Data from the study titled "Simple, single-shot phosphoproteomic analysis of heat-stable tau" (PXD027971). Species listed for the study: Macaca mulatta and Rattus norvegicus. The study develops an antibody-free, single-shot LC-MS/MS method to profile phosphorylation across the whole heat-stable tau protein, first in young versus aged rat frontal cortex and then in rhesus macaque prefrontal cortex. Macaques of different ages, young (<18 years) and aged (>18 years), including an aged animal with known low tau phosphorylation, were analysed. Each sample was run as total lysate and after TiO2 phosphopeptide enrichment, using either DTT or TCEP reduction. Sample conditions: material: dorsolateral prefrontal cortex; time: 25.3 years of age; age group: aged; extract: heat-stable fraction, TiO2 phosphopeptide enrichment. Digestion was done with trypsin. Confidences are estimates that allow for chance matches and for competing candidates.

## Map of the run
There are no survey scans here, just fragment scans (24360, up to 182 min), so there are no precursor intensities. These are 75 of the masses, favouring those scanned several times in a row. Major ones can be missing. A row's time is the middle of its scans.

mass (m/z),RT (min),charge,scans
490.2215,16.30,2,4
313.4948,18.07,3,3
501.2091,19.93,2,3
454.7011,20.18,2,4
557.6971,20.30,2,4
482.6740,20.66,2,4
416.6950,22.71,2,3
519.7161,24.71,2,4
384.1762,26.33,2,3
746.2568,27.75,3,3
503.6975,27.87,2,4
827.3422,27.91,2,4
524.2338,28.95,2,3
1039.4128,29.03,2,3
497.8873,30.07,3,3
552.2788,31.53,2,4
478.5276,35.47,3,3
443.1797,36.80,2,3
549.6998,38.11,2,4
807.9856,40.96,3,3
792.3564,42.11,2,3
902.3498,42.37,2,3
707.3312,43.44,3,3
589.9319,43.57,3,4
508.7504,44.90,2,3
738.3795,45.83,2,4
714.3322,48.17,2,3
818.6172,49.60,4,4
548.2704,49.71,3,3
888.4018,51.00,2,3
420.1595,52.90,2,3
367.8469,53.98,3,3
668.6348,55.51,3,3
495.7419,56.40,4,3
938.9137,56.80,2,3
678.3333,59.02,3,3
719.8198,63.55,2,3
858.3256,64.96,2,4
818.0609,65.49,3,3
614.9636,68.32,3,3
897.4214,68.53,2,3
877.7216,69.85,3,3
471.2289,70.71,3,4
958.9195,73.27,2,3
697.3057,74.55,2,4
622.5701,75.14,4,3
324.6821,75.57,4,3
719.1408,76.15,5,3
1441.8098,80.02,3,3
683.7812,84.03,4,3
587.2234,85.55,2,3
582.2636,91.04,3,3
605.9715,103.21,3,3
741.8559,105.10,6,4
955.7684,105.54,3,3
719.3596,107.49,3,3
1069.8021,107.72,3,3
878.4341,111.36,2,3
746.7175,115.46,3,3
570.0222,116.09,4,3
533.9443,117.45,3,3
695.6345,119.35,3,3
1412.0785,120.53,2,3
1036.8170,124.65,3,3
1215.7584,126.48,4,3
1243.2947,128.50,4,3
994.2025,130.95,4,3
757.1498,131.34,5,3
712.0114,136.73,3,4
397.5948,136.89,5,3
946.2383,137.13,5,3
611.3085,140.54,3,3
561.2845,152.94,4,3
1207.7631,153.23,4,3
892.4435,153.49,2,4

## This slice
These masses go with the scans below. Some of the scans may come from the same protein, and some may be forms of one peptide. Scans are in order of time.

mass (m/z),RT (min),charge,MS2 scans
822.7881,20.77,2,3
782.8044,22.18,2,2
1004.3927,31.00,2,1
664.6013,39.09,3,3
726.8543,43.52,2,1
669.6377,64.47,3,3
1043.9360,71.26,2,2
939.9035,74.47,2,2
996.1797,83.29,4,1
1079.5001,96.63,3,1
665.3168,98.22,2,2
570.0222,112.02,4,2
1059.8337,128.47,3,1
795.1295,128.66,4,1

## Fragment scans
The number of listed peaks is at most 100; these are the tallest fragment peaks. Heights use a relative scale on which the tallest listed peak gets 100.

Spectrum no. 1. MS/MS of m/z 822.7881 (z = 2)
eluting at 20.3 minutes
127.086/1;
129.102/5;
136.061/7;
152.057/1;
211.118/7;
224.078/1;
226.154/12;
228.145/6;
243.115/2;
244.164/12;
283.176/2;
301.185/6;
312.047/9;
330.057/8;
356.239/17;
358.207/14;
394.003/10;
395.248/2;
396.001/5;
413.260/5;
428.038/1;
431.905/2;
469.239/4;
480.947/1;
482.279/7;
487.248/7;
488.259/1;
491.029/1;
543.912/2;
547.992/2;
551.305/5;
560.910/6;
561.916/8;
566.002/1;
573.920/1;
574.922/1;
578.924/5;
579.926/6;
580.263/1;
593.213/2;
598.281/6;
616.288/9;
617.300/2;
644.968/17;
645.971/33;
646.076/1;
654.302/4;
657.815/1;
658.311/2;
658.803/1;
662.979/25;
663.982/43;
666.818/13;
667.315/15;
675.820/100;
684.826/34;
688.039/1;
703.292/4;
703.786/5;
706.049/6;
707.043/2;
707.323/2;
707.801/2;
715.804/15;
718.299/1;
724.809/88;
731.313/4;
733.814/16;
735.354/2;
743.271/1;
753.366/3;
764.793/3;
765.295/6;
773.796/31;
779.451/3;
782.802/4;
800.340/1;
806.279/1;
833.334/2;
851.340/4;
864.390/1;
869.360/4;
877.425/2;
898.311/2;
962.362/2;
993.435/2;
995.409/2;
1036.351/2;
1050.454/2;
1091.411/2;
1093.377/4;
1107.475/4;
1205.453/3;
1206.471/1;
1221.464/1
Marked peaks: 244.164: y2, 301.185: y3, 358.207: y4, 487.248: y5, 616.288: y6, 731.313: y7, 898.311: y8, 228.145: b2, 356.239: b3, 413.260: b4, 580.263: b5, 129.102: y1-H2O, 226.154: y2-H2O, 283.176: y3-H2O, 469.239: y5-H2O, 598.281: y6-H2O, 800.340: y8-H3PO4, 211.118: b2-NH3, 395.248: b4-H2O, 482.279: b5-H3PO4, 773.796: precursor-H3PO4 2+
Best hit: ARKGS[+79.9663]S[+79.9663]S[+79.9663]DEEGGPK
Match confidence: confident
Lower-ranked matches: none close
Source protein: A-kinase anchor protein 12 isoform 1 (AKAP12, H9G276)

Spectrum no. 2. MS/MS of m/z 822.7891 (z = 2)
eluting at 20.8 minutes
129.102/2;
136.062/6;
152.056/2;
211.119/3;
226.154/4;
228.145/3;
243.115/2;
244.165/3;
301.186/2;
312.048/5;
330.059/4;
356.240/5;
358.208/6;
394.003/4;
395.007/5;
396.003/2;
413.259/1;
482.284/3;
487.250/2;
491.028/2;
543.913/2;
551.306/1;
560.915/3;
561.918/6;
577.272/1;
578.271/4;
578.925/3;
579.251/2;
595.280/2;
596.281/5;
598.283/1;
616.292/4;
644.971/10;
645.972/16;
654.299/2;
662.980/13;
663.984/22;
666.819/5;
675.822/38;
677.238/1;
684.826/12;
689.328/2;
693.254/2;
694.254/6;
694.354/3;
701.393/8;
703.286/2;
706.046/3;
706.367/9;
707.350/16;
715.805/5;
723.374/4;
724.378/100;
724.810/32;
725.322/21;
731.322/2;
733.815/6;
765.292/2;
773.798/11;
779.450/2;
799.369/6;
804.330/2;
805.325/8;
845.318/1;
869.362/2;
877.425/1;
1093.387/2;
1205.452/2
The same precursor as scan 1. Recurring here: that scan's b3, b4, y2, y3, y4, y5, y6 and y7.
Marked peaks: 244.165: y2, 301.186: y3, 358.208: y4, 487.250: y5, 616.292: y6, 731.322: y7, 228.145: b2, 356.240: b3, 413.259: b4, 129.102: y1-H2O, 226.154: y2-H2O, 598.283: y6-H2O, 211.119: b2-NH3, 482.284: b5-H3PO4, 773.798: precursor-H3PO4 2+
Best hit: ARKGS[+79.9663]S[+79.9663]S[+79.9663]DEEGGPK
Match confidence: fairly confident
Lower-ranked matches: none close
Source protein: A-kinase anchor protein 12 isoform 1 (AKAP12, H9G276)

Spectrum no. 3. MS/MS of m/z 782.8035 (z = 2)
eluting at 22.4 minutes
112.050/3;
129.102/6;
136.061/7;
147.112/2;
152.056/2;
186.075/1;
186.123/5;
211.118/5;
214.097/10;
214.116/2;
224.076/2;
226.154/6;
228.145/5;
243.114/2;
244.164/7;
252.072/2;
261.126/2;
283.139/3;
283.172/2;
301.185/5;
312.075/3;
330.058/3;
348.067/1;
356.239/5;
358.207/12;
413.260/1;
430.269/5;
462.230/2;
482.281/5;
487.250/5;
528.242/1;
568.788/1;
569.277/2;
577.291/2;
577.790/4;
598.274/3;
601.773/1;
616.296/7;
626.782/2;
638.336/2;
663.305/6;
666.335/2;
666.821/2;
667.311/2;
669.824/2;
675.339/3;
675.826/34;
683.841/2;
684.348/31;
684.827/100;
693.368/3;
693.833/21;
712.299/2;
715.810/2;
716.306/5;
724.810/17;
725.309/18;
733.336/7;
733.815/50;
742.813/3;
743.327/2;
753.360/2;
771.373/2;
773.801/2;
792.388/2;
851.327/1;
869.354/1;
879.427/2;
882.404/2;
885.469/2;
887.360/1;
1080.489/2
Marked peaks: 147.112: y1, 244.164: y2, 301.185: y3, 358.207: y4, 487.250: y5, 616.296: y6, 228.145: b2, 356.239: b3, 413.260: b4, 129.102: y1-H2O, 226.154: y2-H2O, 211.118: b2-NH3, 482.281: b5-H3PO4, 733.815: precursor-H3PO4 2+, 773.801: precursor-H2O 2+
Best hit: ARKGS[+79.9663]SS[+79.9663]DEEGGPK
Match confidence: tentative
Lower-ranked matches: ARKGS[+79.9663]S[+79.9663]SDEEGGPK (tentative); ARKGSS[+79.9663]S[+79.9663]DEEGGPK (doubtful)
Same sequence; the site is what is uncertain.
Source protein: A-kinase anchor protein 12 isoform 1 (AKAP12, H9G276)

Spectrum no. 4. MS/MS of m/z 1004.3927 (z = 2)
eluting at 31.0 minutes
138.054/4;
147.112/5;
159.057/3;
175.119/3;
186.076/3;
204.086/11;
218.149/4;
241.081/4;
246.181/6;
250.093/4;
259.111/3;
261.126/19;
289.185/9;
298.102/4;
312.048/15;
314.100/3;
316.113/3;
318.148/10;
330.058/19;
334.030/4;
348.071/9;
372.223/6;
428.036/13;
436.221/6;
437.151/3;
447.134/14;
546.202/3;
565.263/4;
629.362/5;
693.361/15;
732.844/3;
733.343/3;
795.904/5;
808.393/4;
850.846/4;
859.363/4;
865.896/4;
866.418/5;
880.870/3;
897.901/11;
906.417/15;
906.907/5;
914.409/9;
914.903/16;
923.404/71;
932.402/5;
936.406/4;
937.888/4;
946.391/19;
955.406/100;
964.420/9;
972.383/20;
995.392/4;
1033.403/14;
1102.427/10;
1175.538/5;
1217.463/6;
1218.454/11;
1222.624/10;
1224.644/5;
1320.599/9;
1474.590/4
Marked peaks: 147.112: y1, 218.149: y2, 289.185: y3, 436.221: y4, 565.263: y5, 693.361: y6, 447.134: b4, 546.202: b5, 1033.403: b9, 372.223: y4-CH4SO, 629.362: y6-CH4SO, 314.100: b3-H2O, 1102.427: b10-H3PO4, 1474.590: b13-H3PO4, 955.406: precursor-H3PO4 2+, 995.392: precursor-H2O 2+
Best hit: DSEDVSERDS[+79.9663]DKEM[+15.9949]AAK
Match confidence: fairly confident
Lower-ranked matches: DSEDVS[+79.9663]ERDSDKEM[+15.9949]AAK (doubtful)
Same sequence; the site is what is uncertain.
Source protein: A-kinase anchor protein 12 isoform 1 (AKAP12, H9G276)

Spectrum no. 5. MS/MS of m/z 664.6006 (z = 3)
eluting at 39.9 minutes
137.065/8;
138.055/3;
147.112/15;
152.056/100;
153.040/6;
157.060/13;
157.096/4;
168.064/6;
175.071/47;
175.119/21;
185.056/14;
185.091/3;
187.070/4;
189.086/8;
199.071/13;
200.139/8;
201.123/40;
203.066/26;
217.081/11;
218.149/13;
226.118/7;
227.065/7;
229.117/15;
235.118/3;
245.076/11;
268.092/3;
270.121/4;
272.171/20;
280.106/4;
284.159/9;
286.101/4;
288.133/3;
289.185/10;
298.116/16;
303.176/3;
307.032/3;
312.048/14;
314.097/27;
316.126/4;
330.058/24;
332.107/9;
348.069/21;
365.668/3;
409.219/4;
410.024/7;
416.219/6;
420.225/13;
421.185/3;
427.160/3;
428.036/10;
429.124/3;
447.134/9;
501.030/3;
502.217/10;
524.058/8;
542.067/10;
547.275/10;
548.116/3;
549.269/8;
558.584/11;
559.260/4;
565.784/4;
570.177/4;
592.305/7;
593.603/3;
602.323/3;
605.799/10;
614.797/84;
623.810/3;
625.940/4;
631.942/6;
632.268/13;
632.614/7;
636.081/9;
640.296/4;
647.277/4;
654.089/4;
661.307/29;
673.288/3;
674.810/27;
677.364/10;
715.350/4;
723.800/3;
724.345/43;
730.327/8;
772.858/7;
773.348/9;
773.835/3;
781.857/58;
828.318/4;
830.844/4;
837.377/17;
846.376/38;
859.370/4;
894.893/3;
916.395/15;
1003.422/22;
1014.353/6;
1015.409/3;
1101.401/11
Compared with scan 4, the neutral mass is about 15.99 Da lighter. Recurring here: scan 4's b4, y1, y2 and y3. Moved by the same mass: scan 4's y4 to 420.225, y5 to 549.269, y6 to 677.364.
Marked peaks: 147.112: y1, 218.149: y2, 289.185: y3, 420.225: y4, 549.269: y5, 677.364: y6, 640.296: y11 2+, 723.800: y12 2+, 830.844: y14 2+, 203.066: b2, 332.107: b3, 447.134: b4, 200.139: y2-H2O, 201.123: y2-NH3, 674.810: y12-H3PO4 2+, 724.345: y13-H3PO4 2+, 781.857: y14-H3PO4 2+, 846.376: y15-H3PO4 2+, 185.056: b2-H2O, 314.097: b3-H2O, 429.124: b4-H2O, 175.071: a2, 631.942: precursor-H3PO4 3+
Best hit: DSEDVS[+79.9663]ERDSDKEMAAK
Match confidence: fairly confident
Lower-ranked matches: DSEDVSERDS[+79.9663]DKEMAAK (doubtful)
Same sequence; the site is what is uncertain.
Source protein: A-kinase anchor protein 12 isoform 1 (AKAP12, H9G276)

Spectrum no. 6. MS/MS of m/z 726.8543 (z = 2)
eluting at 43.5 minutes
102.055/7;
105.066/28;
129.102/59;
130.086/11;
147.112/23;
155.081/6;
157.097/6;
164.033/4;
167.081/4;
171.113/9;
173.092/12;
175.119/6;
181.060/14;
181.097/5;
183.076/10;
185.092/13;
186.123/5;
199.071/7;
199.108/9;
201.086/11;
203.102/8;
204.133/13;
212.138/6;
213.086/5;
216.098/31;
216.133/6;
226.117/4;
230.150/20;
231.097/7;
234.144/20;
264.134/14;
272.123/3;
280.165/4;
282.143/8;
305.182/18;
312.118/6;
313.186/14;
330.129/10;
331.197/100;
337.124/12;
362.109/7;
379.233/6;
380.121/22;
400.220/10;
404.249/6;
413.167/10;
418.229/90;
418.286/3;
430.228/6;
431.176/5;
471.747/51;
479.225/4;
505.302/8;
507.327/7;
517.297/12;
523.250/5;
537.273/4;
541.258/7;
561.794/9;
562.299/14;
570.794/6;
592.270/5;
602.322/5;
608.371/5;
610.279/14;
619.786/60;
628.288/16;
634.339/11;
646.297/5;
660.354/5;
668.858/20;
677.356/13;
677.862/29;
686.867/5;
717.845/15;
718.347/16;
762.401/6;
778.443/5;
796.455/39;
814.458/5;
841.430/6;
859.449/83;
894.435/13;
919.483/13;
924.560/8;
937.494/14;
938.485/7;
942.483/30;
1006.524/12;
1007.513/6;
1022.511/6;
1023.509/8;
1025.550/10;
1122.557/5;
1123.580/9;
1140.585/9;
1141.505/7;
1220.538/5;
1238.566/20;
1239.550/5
Marked peaks: 147.112: y1, 234.144: y2, 331.197: y3, 418.229: y4, 517.297: y5, 894.435: y8, 1123.580: y10, 201.086: b2, 330.129: b3, 431.176: b4, 610.279: b11 2+, 129.102: y1-H2O, 130.086: y1-NH3, 216.133: y2-H2O, 313.186: y3-H2O, 400.220: y4-H2O, 796.455: y8-H3PO4, 183.076: b2-H2O, 312.118: b3-H2O, 413.167: b4-H2O, 541.258: b5-H2O, 628.288: b6-H3PO4, 937.494: b9-H3PO4, 102.055: a1, 173.092: a2, 677.862: precursor-H3PO4 2+, 717.845: precursor-H2O 2+, 272.123: internal SPS, 430.228: internal AETK, 718.347: precursor-H2O 2+ isotope
Best hit: EAETKS[+79.9663]PLVSPSK
Match confidence: confident
Lower-ranked matches: none close
Source protein: Adducin 2 (ADD2, F7CGX1)

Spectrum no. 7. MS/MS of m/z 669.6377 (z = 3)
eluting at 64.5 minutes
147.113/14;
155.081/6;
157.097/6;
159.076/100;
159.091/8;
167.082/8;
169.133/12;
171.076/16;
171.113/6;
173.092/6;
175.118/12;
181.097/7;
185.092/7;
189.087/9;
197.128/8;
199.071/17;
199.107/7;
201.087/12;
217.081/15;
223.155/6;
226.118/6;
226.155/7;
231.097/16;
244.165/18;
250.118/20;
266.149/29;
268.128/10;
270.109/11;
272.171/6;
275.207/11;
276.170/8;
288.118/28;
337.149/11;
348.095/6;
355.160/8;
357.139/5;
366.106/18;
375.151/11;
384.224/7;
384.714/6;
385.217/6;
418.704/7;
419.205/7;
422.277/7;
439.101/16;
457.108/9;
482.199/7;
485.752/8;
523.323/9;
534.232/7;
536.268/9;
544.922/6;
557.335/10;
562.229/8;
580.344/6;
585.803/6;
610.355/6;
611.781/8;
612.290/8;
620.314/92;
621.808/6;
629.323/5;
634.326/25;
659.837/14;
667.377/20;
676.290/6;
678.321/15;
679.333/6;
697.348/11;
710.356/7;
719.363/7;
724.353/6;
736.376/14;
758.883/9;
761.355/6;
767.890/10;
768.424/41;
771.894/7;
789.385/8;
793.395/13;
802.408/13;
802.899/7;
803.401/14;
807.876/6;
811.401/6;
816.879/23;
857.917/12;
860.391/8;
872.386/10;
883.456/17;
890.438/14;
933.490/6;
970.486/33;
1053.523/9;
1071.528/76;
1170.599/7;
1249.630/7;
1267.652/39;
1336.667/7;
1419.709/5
Marked peaks: 147.113: y1, 275.207: y2, 422.277: y3, 523.323: y4, 610.355: y5, 667.377: y6, 768.424: y7, 384.714: y7 2+, 883.456: y8, 970.486: y9, 1071.528: y10, 536.268: y10 2+, 1170.599: y11, 585.803: y11 2+, 1267.652: y12, 634.326: y12 2+, 816.879: y15 2+, 860.391: y16 2+, 159.076: b2, 288.118: b3, 375.151: b4, 1053.523: y10-H2O, 1249.630: y12-H2O, 1336.667: y13-H3PO4, 719.363: y14-H3PO4 2+, 767.890: y15-H3PO4 2+, 807.876: y15-H2O 2+, 811.401: y16-H3PO4 2+, 270.109: b3-H2O, 357.139: b4-H2O, 157.097: internal SP-CO, 167.082: internal SP-H2O, 169.133: internal PV-CO, 171.076: internal TS-H2O, 171.113: internal PT-CO, 173.092: internal AE-CO, 181.097: internal PT-H2O, 185.092: internal SP, 189.087: internal TS, 197.128: internal PV, 199.071: internal ES-H2O, 199.107: internal PT, 201.087: internal AE, 217.081: internal ES, 276.170: internal FK, 348.095: internal PTS[+79.9663]-H2O, 366.106: internal PTS[+79.9663], 562.229: internal PTS[+79.9663]PV
Best hit: SAESPTS[+79.9663]PVTSDTGSTFKK
Match confidence: fairly confident
Lower-ranked matches: SAESPT[+79.9663]SPVTSDTGSTFKK (doubtful)
Same sequence; the site is what is uncertain.
Source protein: A-kinase anchor protein 12 isoform 1 (AKAP12, H9G276)

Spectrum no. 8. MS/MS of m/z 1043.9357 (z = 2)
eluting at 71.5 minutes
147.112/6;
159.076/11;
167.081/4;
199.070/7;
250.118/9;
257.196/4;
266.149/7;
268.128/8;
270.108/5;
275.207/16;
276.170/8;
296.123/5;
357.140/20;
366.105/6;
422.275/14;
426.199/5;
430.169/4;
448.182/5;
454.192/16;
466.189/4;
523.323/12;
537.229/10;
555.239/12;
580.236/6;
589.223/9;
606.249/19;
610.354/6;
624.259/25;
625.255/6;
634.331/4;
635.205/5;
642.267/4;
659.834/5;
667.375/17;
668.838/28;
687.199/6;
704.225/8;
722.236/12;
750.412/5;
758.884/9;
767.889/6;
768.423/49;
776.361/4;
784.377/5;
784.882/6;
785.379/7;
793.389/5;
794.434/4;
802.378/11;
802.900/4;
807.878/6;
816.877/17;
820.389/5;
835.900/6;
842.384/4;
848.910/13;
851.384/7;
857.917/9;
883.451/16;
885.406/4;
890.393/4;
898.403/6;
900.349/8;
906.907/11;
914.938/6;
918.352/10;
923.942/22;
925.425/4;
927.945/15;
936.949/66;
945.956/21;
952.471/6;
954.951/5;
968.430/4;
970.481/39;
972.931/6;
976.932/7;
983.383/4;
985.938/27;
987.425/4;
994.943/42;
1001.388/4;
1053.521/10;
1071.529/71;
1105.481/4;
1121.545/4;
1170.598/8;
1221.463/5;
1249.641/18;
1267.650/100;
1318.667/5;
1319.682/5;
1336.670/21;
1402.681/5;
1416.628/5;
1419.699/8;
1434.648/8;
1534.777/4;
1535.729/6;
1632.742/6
Compared with scan 7, this peptide measures about 79.97 Da heavier. Recurring here: that scan's y7, y8, y9, y10, y11, y12, y12 2+ and y15 2+.
Marked peaks: 147.112: y1, 275.207: y2, 422.275: y3, 523.323: y4, 610.354: y5, 667.375: y6, 768.423: y7, 883.451: y8, 970.481: y9, 1071.529: y10, 1170.598: y11, 1267.650: y12, 634.331: y12 2+, 1434.648: y13, 1632.742: y15, 816.877: y15 2+, 159.076: b2, 257.196: y2-H2O, 750.412: y7-H2O, 952.471: y9-H2O, 1053.521: y10-H2O, 1249.641: y12-H2O, 1336.670: y13-H3PO4, 1416.628: y13-H2O, 668.838: y13-H3PO4 2+, 1534.777: y15-H3PO4, 767.889: y15-H3PO4 2+, 807.878: y15-H2O 2+, 851.384: y16-H3PO4 2+, 270.108: b3-H2O, 357.140: b4-H3PO4, 454.192: b5-H3PO4, 555.239: b6-H3PO4, 635.205: b6-H2O, 722.236: b7-H3PO4, 918.352: b9-H3PO4, 1221.463: b12-H3PO4, 994.943: precursor-H3PO4 2+, 276.170: internal FK, 366.105: internal S[+79.9663]PT
Best hit: SAES[+79.9663]PTS[+79.9663]PVTSDTGSTFKK
Match confidence: confident
Lower-ranked matches: none close
Source protein: A-kinase anchor protein 12 isoform 1 (AKAP12, H9G276)

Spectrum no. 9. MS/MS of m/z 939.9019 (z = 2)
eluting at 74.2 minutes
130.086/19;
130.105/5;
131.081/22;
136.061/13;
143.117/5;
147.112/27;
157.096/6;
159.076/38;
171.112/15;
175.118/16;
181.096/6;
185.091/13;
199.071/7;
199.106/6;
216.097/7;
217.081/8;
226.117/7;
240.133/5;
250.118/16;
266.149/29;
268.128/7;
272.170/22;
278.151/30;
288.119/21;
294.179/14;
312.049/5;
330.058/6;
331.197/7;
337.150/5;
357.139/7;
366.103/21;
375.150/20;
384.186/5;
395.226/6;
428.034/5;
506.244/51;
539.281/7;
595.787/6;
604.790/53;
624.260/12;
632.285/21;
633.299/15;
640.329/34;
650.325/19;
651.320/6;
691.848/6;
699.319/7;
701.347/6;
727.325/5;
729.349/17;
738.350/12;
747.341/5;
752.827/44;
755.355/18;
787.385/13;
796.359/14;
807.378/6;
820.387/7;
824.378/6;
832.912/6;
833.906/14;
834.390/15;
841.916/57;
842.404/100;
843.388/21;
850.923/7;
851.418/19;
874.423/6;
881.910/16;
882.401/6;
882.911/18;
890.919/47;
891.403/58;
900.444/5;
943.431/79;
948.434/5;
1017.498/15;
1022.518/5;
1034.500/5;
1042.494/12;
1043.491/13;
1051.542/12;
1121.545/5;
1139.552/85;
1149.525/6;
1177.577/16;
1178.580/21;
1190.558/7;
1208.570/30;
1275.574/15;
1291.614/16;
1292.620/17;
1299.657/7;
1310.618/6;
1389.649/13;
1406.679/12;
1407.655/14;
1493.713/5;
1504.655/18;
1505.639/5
Relative to scan 7, the neutral mass is about 128.10 Da lighter. The peaks in common include that scan's b2, b3, b4 and y1. Shifted by that mass: scan 7's y3 to 294.179 (y2 here), y4 to 395.226 (y3 here), y6 to 539.281 (y5 here), y7 to 640.329 (y6 here), y8 to 755.355 (y7 here).
Marked peaks: 147.112: y1, 294.179: y2, 395.226: y3, 539.281: y5, 640.329: y6, 755.355: y7, 943.431: y9, 1042.494: y10, 1139.552: y11, 1504.655: y14, 752.827: y14 2+, 159.076: b2, 288.119: b3, 375.150: b4, 130.086: y1-NH3, 824.378: y8-H2O, 1121.545: y11-H2O, 1208.570: y12-H3PO4, 604.790: y12-H3PO4 2+, 1406.679: y14-H3PO4, 1493.713: y15-H3PO4, 357.139: b4-H2O, 131.081: a2, 890.919: precursor-H3PO4 2+, 157.096: internal SP-CO, 171.112: internal PT-CO, 181.096: internal PT-H2O, 185.091: internal SP, 199.071: internal ES-H2O, 199.106: internal PT, 217.081: internal ES, 366.103: internal PTS[+79.9663], 1043.491: y10 isotope
Best hit: SAESPTS[+79.9663]PVTSDTGSTFK
Match confidence: confident
Lower-ranked matches: none close
Source protein: A-kinase anchor protein 12 isoform 1 (AKAP12, H9G276)

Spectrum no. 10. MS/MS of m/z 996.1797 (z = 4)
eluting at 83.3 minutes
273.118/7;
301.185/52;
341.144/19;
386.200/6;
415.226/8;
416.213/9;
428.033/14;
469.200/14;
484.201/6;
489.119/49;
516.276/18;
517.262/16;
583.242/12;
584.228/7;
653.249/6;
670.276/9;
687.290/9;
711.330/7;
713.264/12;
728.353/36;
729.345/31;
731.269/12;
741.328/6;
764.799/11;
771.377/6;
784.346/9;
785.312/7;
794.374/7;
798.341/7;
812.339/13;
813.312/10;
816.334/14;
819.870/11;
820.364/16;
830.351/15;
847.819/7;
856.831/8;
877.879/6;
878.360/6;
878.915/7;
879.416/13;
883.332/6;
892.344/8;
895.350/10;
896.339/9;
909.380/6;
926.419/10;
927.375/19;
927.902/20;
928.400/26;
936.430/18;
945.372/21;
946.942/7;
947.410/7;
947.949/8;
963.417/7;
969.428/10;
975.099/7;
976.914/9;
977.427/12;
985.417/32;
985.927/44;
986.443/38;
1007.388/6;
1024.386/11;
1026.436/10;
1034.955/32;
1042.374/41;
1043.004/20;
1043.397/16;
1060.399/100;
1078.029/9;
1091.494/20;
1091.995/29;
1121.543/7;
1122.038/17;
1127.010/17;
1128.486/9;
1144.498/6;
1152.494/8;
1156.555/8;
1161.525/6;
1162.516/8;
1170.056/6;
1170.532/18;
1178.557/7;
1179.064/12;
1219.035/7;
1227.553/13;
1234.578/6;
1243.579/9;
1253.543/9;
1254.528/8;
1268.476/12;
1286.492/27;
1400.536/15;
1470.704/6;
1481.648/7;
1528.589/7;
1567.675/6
Marked peaks: 301.185: y3, 415.226: y4, 516.276: y5, 728.353: y7, 895.350: y8, 1024.386: y9, 1152.494: y10, 1253.543: y11, 1567.675: y15, 784.346: y15 2+, 819.870: y16 2+, 927.902: y18 2+, 985.417: y19 2+, 1034.955: y20 2+, 1091.494: y21 2+, 1127.010: y22 2+, 1170.532: y23 2+, 1227.553: y24 2+, 731.269: b7, 830.351: b8, 945.372: b9, 1060.399: b10, 1286.492: b12, 1400.536: b13, 1528.589: b14, 764.799: b14 2+, 711.330: y7-NH3, 926.419: y9-H3PO4, 878.915: y18-H3PO4 2+, 936.430: y19-H3PO4 2+, 976.914: y19-NH3 2+, 1026.436: y20-NH3 2+, 1078.029: y22-H3PO4 2+, 1121.543: y23-H3PO4 2+, 1161.525: y23-H2O 2+, 1178.557: y24-H3PO4 2+, 1219.035: y24-NH3 2+, 484.201: b4-H2O, 713.264: b7-H2O, 812.339: b8-H2O, 813.312: b8-NH3, 927.375: b9-H2O, 1042.374: b10-H2O, 1268.476: b12-H2O, 856.831: b16-NH3 2+, 892.344: b17-NH3 2+, 273.118: internal NSA, 341.144: internal PEN, 386.200: internal NSAL, 469.200: internal PENQ, 583.242: internal PENQN, 670.276: internal PENQNS, 879.416: y18-H3PO4 2+ isotope, 928.400: y18 2+ isotope, 985.927: y19 2+ isotope, 1091.995: y21 2+ isotope, 1122.038: y23-H3PO4 2+ isotope, 1179.064: y24-H3PO4 2+ isotope
Best hit: EDEKGGDVDDPENQNSALVDTDASGGLTKES[+79.9663]PDTNGPK
Match confidence: confident
Lower-ranked matches: none close
Source protein: A-kinase anchor protein 12 isoform 1 (AKAP12, H9G276)

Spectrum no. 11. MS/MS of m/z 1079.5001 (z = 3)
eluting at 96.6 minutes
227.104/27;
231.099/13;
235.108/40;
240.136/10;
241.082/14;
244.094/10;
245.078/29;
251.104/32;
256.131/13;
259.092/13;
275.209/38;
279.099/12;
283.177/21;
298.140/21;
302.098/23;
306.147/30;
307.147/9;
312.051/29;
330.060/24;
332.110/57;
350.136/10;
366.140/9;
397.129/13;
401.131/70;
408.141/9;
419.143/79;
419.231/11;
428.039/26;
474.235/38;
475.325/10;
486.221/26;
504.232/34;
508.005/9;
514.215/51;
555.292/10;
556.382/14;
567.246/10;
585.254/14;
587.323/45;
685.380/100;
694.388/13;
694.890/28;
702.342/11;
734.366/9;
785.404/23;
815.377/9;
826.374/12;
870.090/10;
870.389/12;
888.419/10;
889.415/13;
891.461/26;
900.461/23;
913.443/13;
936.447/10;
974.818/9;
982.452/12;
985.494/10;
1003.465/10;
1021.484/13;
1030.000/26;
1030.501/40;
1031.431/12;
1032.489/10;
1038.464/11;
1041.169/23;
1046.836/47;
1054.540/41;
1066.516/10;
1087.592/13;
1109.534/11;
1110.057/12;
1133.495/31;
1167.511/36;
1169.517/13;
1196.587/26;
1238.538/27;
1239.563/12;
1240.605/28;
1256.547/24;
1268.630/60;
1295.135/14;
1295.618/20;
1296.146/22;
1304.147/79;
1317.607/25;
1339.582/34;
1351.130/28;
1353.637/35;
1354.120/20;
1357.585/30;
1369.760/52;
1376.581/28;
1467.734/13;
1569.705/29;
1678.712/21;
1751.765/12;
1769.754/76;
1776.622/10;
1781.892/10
Marked peaks: 275.209: y2, 555.292: y4, 1467.734: y12, 734.366: y12 2+, 1317.607: y24 2+, 332.110: b3, 419.143: b4, 1169.517: b12, 585.254: b12 2+, 1256.547: b13, 1357.585: b14, 1769.754: b18, 556.382: y5-H3PO4, 1087.592: y9-H3PO4, 1353.637: y11-NH3, 1369.760: y12-H3PO4, 685.380: y12-H3PO4 2+, 1781.892: y16-H3PO4, 891.461: y16-H3PO4 2+, 982.452: y17-NH3 2+, 985.494: y18-H3PO4 2+, 1196.587: y22-H3PO4 2+, 1268.630: y24-H3PO4 2+, 1304.147: y25-H3PO4 2+, 401.131: b4-H2O, 514.215: b5-H2O, 1238.538: b13-H2O, 1339.582: b14-H2O, 1751.765: b18-H2O, 1046.836: precursor-H3PO4 3+, 227.104: internal EP, 231.099: internal EE-CO, 241.082: internal EE-H2O, 245.078: internal ED, 259.092: internal EE, 283.177: internal PGK, 298.140: internal AEP, 567.246: internal PDAEPG
Best hit: SEDSIAGSGVEHSTPDAEPGKEESWVS[+79.9663]IKK
Match confidence: tentative
Lower-ranked matches: SEDSIAGSGVEHSTPDAEPGKEES[+79.9663]WVSIKK (tentative)
Same sequence; the site is what is uncertain.
Source protein: A-kinase anchor protein 12 isoform 1 (AKAP12, H9G276)

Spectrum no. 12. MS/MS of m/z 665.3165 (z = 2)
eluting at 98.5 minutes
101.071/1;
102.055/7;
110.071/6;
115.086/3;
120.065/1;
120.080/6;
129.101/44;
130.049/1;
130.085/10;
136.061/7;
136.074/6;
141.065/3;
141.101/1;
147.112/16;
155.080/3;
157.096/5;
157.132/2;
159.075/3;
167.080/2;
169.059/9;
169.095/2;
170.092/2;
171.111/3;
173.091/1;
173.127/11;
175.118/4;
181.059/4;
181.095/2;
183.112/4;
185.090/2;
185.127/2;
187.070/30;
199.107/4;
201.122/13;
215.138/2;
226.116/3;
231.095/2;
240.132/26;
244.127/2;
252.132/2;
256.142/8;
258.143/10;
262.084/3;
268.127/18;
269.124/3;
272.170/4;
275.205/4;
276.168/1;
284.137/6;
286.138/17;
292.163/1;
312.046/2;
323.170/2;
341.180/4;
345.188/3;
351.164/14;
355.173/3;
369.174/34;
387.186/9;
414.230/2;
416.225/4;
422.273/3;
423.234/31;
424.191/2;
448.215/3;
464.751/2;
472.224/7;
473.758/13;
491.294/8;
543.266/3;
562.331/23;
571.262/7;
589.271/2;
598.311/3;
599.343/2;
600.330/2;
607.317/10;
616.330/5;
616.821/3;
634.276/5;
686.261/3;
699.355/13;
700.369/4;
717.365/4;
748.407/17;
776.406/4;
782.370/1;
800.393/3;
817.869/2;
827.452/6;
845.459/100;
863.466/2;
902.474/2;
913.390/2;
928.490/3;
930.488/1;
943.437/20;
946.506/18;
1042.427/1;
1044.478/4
Marked peaks: 147.112: y1, 275.205: y2, 422.273: y3, 589.271: y4, 943.437: y7, 472.224: y7 2+, 1044.478: y8, 187.070: b2, 286.138: b3, 387.186: b4, 129.101: y1-H2O, 130.085: y1-NH3, 491.294: y4-H3PO4, 571.262: y4-H2O, 562.331: y5-H3PO4, 748.407: y6-H3PO4, 845.459: y7-H3PO4, 423.234: y7-H3PO4 2+, 946.506: y8-H3PO4, 473.758: y8-H3PO4 2+, 169.059: b2-H2O, 268.127: b3-H2O, 369.174: b4-H2O, 543.266: b10-H3PO4 2+, 102.055: a1, 159.075: a2, 258.143: a3, 157.096: internal GV, 171.111: internal TP-CO, 173.127: internal VT-CO, 181.095: internal TP-H2O, 183.112: internal VT-H2O, 199.107: internal TP, 201.122: internal VT, 256.142: internal PW-CO, 276.168: internal FK, 284.137: internal PW, 355.173: internal PWA, 120.080: F immonium
Best hit: EGVTPWAS[+79.9663]FKK
Match confidence: confident
Lower-ranked matches: none close
Source protein: A-kinase anchor protein 12 isoform 1 (AKAP12, H9G276)

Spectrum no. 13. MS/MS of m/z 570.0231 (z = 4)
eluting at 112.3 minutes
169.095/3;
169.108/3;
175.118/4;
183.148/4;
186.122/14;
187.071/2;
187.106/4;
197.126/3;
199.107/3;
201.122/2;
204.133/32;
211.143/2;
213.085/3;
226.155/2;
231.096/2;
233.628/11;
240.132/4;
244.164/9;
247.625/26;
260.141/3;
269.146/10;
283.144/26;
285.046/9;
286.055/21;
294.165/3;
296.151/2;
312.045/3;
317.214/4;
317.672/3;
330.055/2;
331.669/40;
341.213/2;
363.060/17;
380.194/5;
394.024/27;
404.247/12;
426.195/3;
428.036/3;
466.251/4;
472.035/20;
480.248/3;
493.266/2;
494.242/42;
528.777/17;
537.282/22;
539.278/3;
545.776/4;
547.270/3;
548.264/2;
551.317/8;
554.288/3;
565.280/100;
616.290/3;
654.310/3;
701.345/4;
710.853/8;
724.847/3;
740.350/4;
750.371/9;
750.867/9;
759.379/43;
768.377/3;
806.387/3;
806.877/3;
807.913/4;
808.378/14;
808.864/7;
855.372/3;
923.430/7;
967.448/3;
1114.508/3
Marked peaks: 204.133: y2, 317.214: y3, 404.247: y4, 551.317: y5, 294.165: b2, 494.242: b4, 247.625: b4 2+, 565.280: b5, 283.144: b5 2+, 331.669: b6 2+, 759.379: b7, 380.194: b7 2+, 701.345: b12 2+, 186.122: y2-H2O, 187.106: y2-NH3, 654.310: y12-H3PO4 2+, 710.853: y13-H3PO4 2+, 807.913: y15-H3PO4 2+, 547.270: b5-H2O, 466.251: a4, 537.282: a5, 169.095: internal AP, 183.148: internal PL-CO, 201.122: internal SL, 211.143: internal PL, 740.350: internal PLERED
Best hit: HRAEAPPLEREDS[+79.9663]GTFSLGK
Match confidence: tentative
Lower-ranked matches: HRAEAPPLEREDSGT[+79.9663]FSLGK (tentative)
Same sequence; the site is what is uncertain.
Source protein: Interferon-inducible double-stranded RNA-dependent protein kinase activator A (PRKRA, H9G158)

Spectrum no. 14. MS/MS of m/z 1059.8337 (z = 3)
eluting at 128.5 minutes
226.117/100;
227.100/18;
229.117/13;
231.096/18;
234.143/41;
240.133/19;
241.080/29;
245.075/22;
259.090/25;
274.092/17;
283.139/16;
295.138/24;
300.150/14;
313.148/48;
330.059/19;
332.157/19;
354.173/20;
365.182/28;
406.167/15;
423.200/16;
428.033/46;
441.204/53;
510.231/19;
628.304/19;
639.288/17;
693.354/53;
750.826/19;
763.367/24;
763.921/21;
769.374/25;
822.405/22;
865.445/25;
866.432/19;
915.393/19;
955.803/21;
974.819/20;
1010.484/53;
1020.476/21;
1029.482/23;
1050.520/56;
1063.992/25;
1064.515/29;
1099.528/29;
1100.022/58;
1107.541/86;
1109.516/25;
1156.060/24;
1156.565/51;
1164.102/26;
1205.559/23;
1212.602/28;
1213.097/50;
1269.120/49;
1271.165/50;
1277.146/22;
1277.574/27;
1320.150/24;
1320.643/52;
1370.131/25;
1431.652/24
Marked peaks: 234.143: y2, 365.182: y3, 693.354: y6, 822.405: y7, 1010.484: y9, 1107.541: y10, 313.148: b4, 441.204: b5, 769.374: b8, 1020.476: y18-H3PO4 2+, 1063.992: y19-H3PO4 2+, 1099.528: y20-H3PO4 2+, 1156.060: y21-H3PO4 2+, 1212.602: y22-H3PO4 2+, 1320.150: y24-H3PO4 2+, 295.138: b4-H2O, 423.200: b5-H2O, 510.231: b6-H2O, 865.445: b9-NH3, 1277.574: b24-H2O 2+, 226.117: internal AGP, 283.139: internal GPQ, 354.173: internal AGPQ, 1100.022: y20-H3PO4 2+ isotope, 1156.565: y21-H3PO4 2+ isotope, 1213.097: y22-H3PO4 2+ isotope, 1320.643: y24-H3PO4 2+ isotope
Best hit: SAGPQSQLLASVIAEKS[+79.9663]RS[+79.9663]PSTESQLMSK
Match confidence: tentative
Lower-ranked matches: SAGPQSQLLAS[+79.9663]VIAEKSRS[+79.9663]PSTESQLMSK (doubtful); SAGPQSQLLAS[+79.9663]VIAEKS[+79.9663]RSPSTESQLMSK (doubtful)
Same sequence; the site is what is uncertain.
Source protein: Adducin 2 (ADD2, F7CGX1), if the peptide is right

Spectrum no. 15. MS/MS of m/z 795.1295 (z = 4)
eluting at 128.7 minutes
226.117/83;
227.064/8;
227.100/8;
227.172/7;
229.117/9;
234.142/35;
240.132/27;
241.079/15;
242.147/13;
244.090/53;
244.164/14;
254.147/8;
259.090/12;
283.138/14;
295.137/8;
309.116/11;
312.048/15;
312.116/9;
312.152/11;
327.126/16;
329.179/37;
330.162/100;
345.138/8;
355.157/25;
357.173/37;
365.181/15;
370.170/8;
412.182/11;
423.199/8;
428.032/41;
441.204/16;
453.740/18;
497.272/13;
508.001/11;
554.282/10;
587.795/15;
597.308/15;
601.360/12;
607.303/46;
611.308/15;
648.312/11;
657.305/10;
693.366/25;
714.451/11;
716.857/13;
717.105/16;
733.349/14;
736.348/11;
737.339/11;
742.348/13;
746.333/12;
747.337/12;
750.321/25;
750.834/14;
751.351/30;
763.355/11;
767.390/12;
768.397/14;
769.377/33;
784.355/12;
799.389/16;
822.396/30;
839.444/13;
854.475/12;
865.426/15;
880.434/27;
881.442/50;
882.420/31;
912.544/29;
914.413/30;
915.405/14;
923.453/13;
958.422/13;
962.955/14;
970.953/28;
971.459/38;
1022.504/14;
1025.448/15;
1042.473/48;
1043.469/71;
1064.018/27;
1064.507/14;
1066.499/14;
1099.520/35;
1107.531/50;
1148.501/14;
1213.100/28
Marked peaks: 234.142: y2, 365.181: y3, 693.366: y6, 822.396: y7, 923.453: y8, 1107.531: y10, 554.282: y10 2+, 742.348: y19 3+, 1148.501: y20 2+, 441.204: b5, 769.377: b8, 750.321: y13-H3PO4 2+, 914.413: y16-H3PO4 2+, 970.953: y17-H3PO4 2+, 1064.018: y19-H3PO4 2+, 1099.520: y20-H3PO4 2+, 295.137: b4-H2O, 423.199: b5-H2O, 865.426: b9-NH3, 1022.504: b11-H2O, 226.117: internal AGP, 283.138: internal GPQ, 327.126: internal ESQ-H2O, 329.179: internal SQL, 345.138: internal ESQ, 370.170: internal GPQS, 971.459: y17-H3PO4 2+ isotope
Best hit: SAGPQSQLLASVIAEKS[+79.9663]RS[+79.9663]PSTESQLMSK
Match confidence: fairly confident
Lower-ranked matches: none close
Source protein: Adducin 2 (ADD2, F7CGX1)

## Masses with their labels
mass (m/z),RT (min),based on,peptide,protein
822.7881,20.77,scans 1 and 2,ARKGS[+79.9663]S[+79.9663]S[+79.9663]DEEGGPK,AKAP12
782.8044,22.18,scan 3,ARKGS[+79.9663]SS[+79.9663]DEEGGPK (site uncertain),AKAP12
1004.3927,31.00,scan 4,DSEDVSERDS[+79.9663]DKEM[+15.9949]AAK (site uncertain),AKAP12
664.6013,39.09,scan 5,DSEDVS[+79.9663]ERDSDKEMAAK (site uncertain),AKAP12
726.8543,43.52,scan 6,EAETKS[+79.9663]PLVSPSK,ADD2
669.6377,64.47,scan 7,SAESPTS[+79.9663]PVTSDTGSTFKK (site uncertain),AKAP12
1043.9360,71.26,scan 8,SAES[+79.9663]PTS[+79.9663]PVTSDTGSTFKK,AKAP12
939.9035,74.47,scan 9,SAESPTS[+79.9663]PVTSDTGSTFK,AKAP12
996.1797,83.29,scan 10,EDEKGGDVDDPENQNSALVDTDASGGLTKES[+79.9663]PDTNGPK,AKAP12
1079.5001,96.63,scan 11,SEDSIAGSGVEHSTPDAEPGKEESWVS[+79.9663]IKK (site uncertain),AKAP12
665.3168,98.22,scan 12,EGVTPWAS[+79.9663]FKK,AKAP12
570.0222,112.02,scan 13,HRAEAPPLEREDS[+79.9663]GTFSLGK (site uncertain),PRKRA
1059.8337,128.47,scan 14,SAGPQSQLLASVIAEKS[+79.9663]RS[+79.9663]PSTESQLMSK (only a guess),"ADD2, if the peptide is right"
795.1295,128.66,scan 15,SAGPQSQLLASVIAEKS[+79.9663]RS[+79.9663]PSTESQLMSK,ADD2

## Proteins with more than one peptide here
- Scans 1, 2, 3, 4, 5, 7, 8, 9, 10, 11 and 12: 7 peptides of A-kinase anchor protein 12 isoform 1 (AKAP12, H9G276). These scans cover residues 111-127, 281-299, 605-615, 692-705, 780-809 and 1698-1735 of its 1783 residues.
- Scans 6 and 15: 2 peptides of Adducin 2 (ADD2, F7CGX1). These scans cover residues 512-540 and 608-620 of its 726 residues. Scan 14 may belong here too.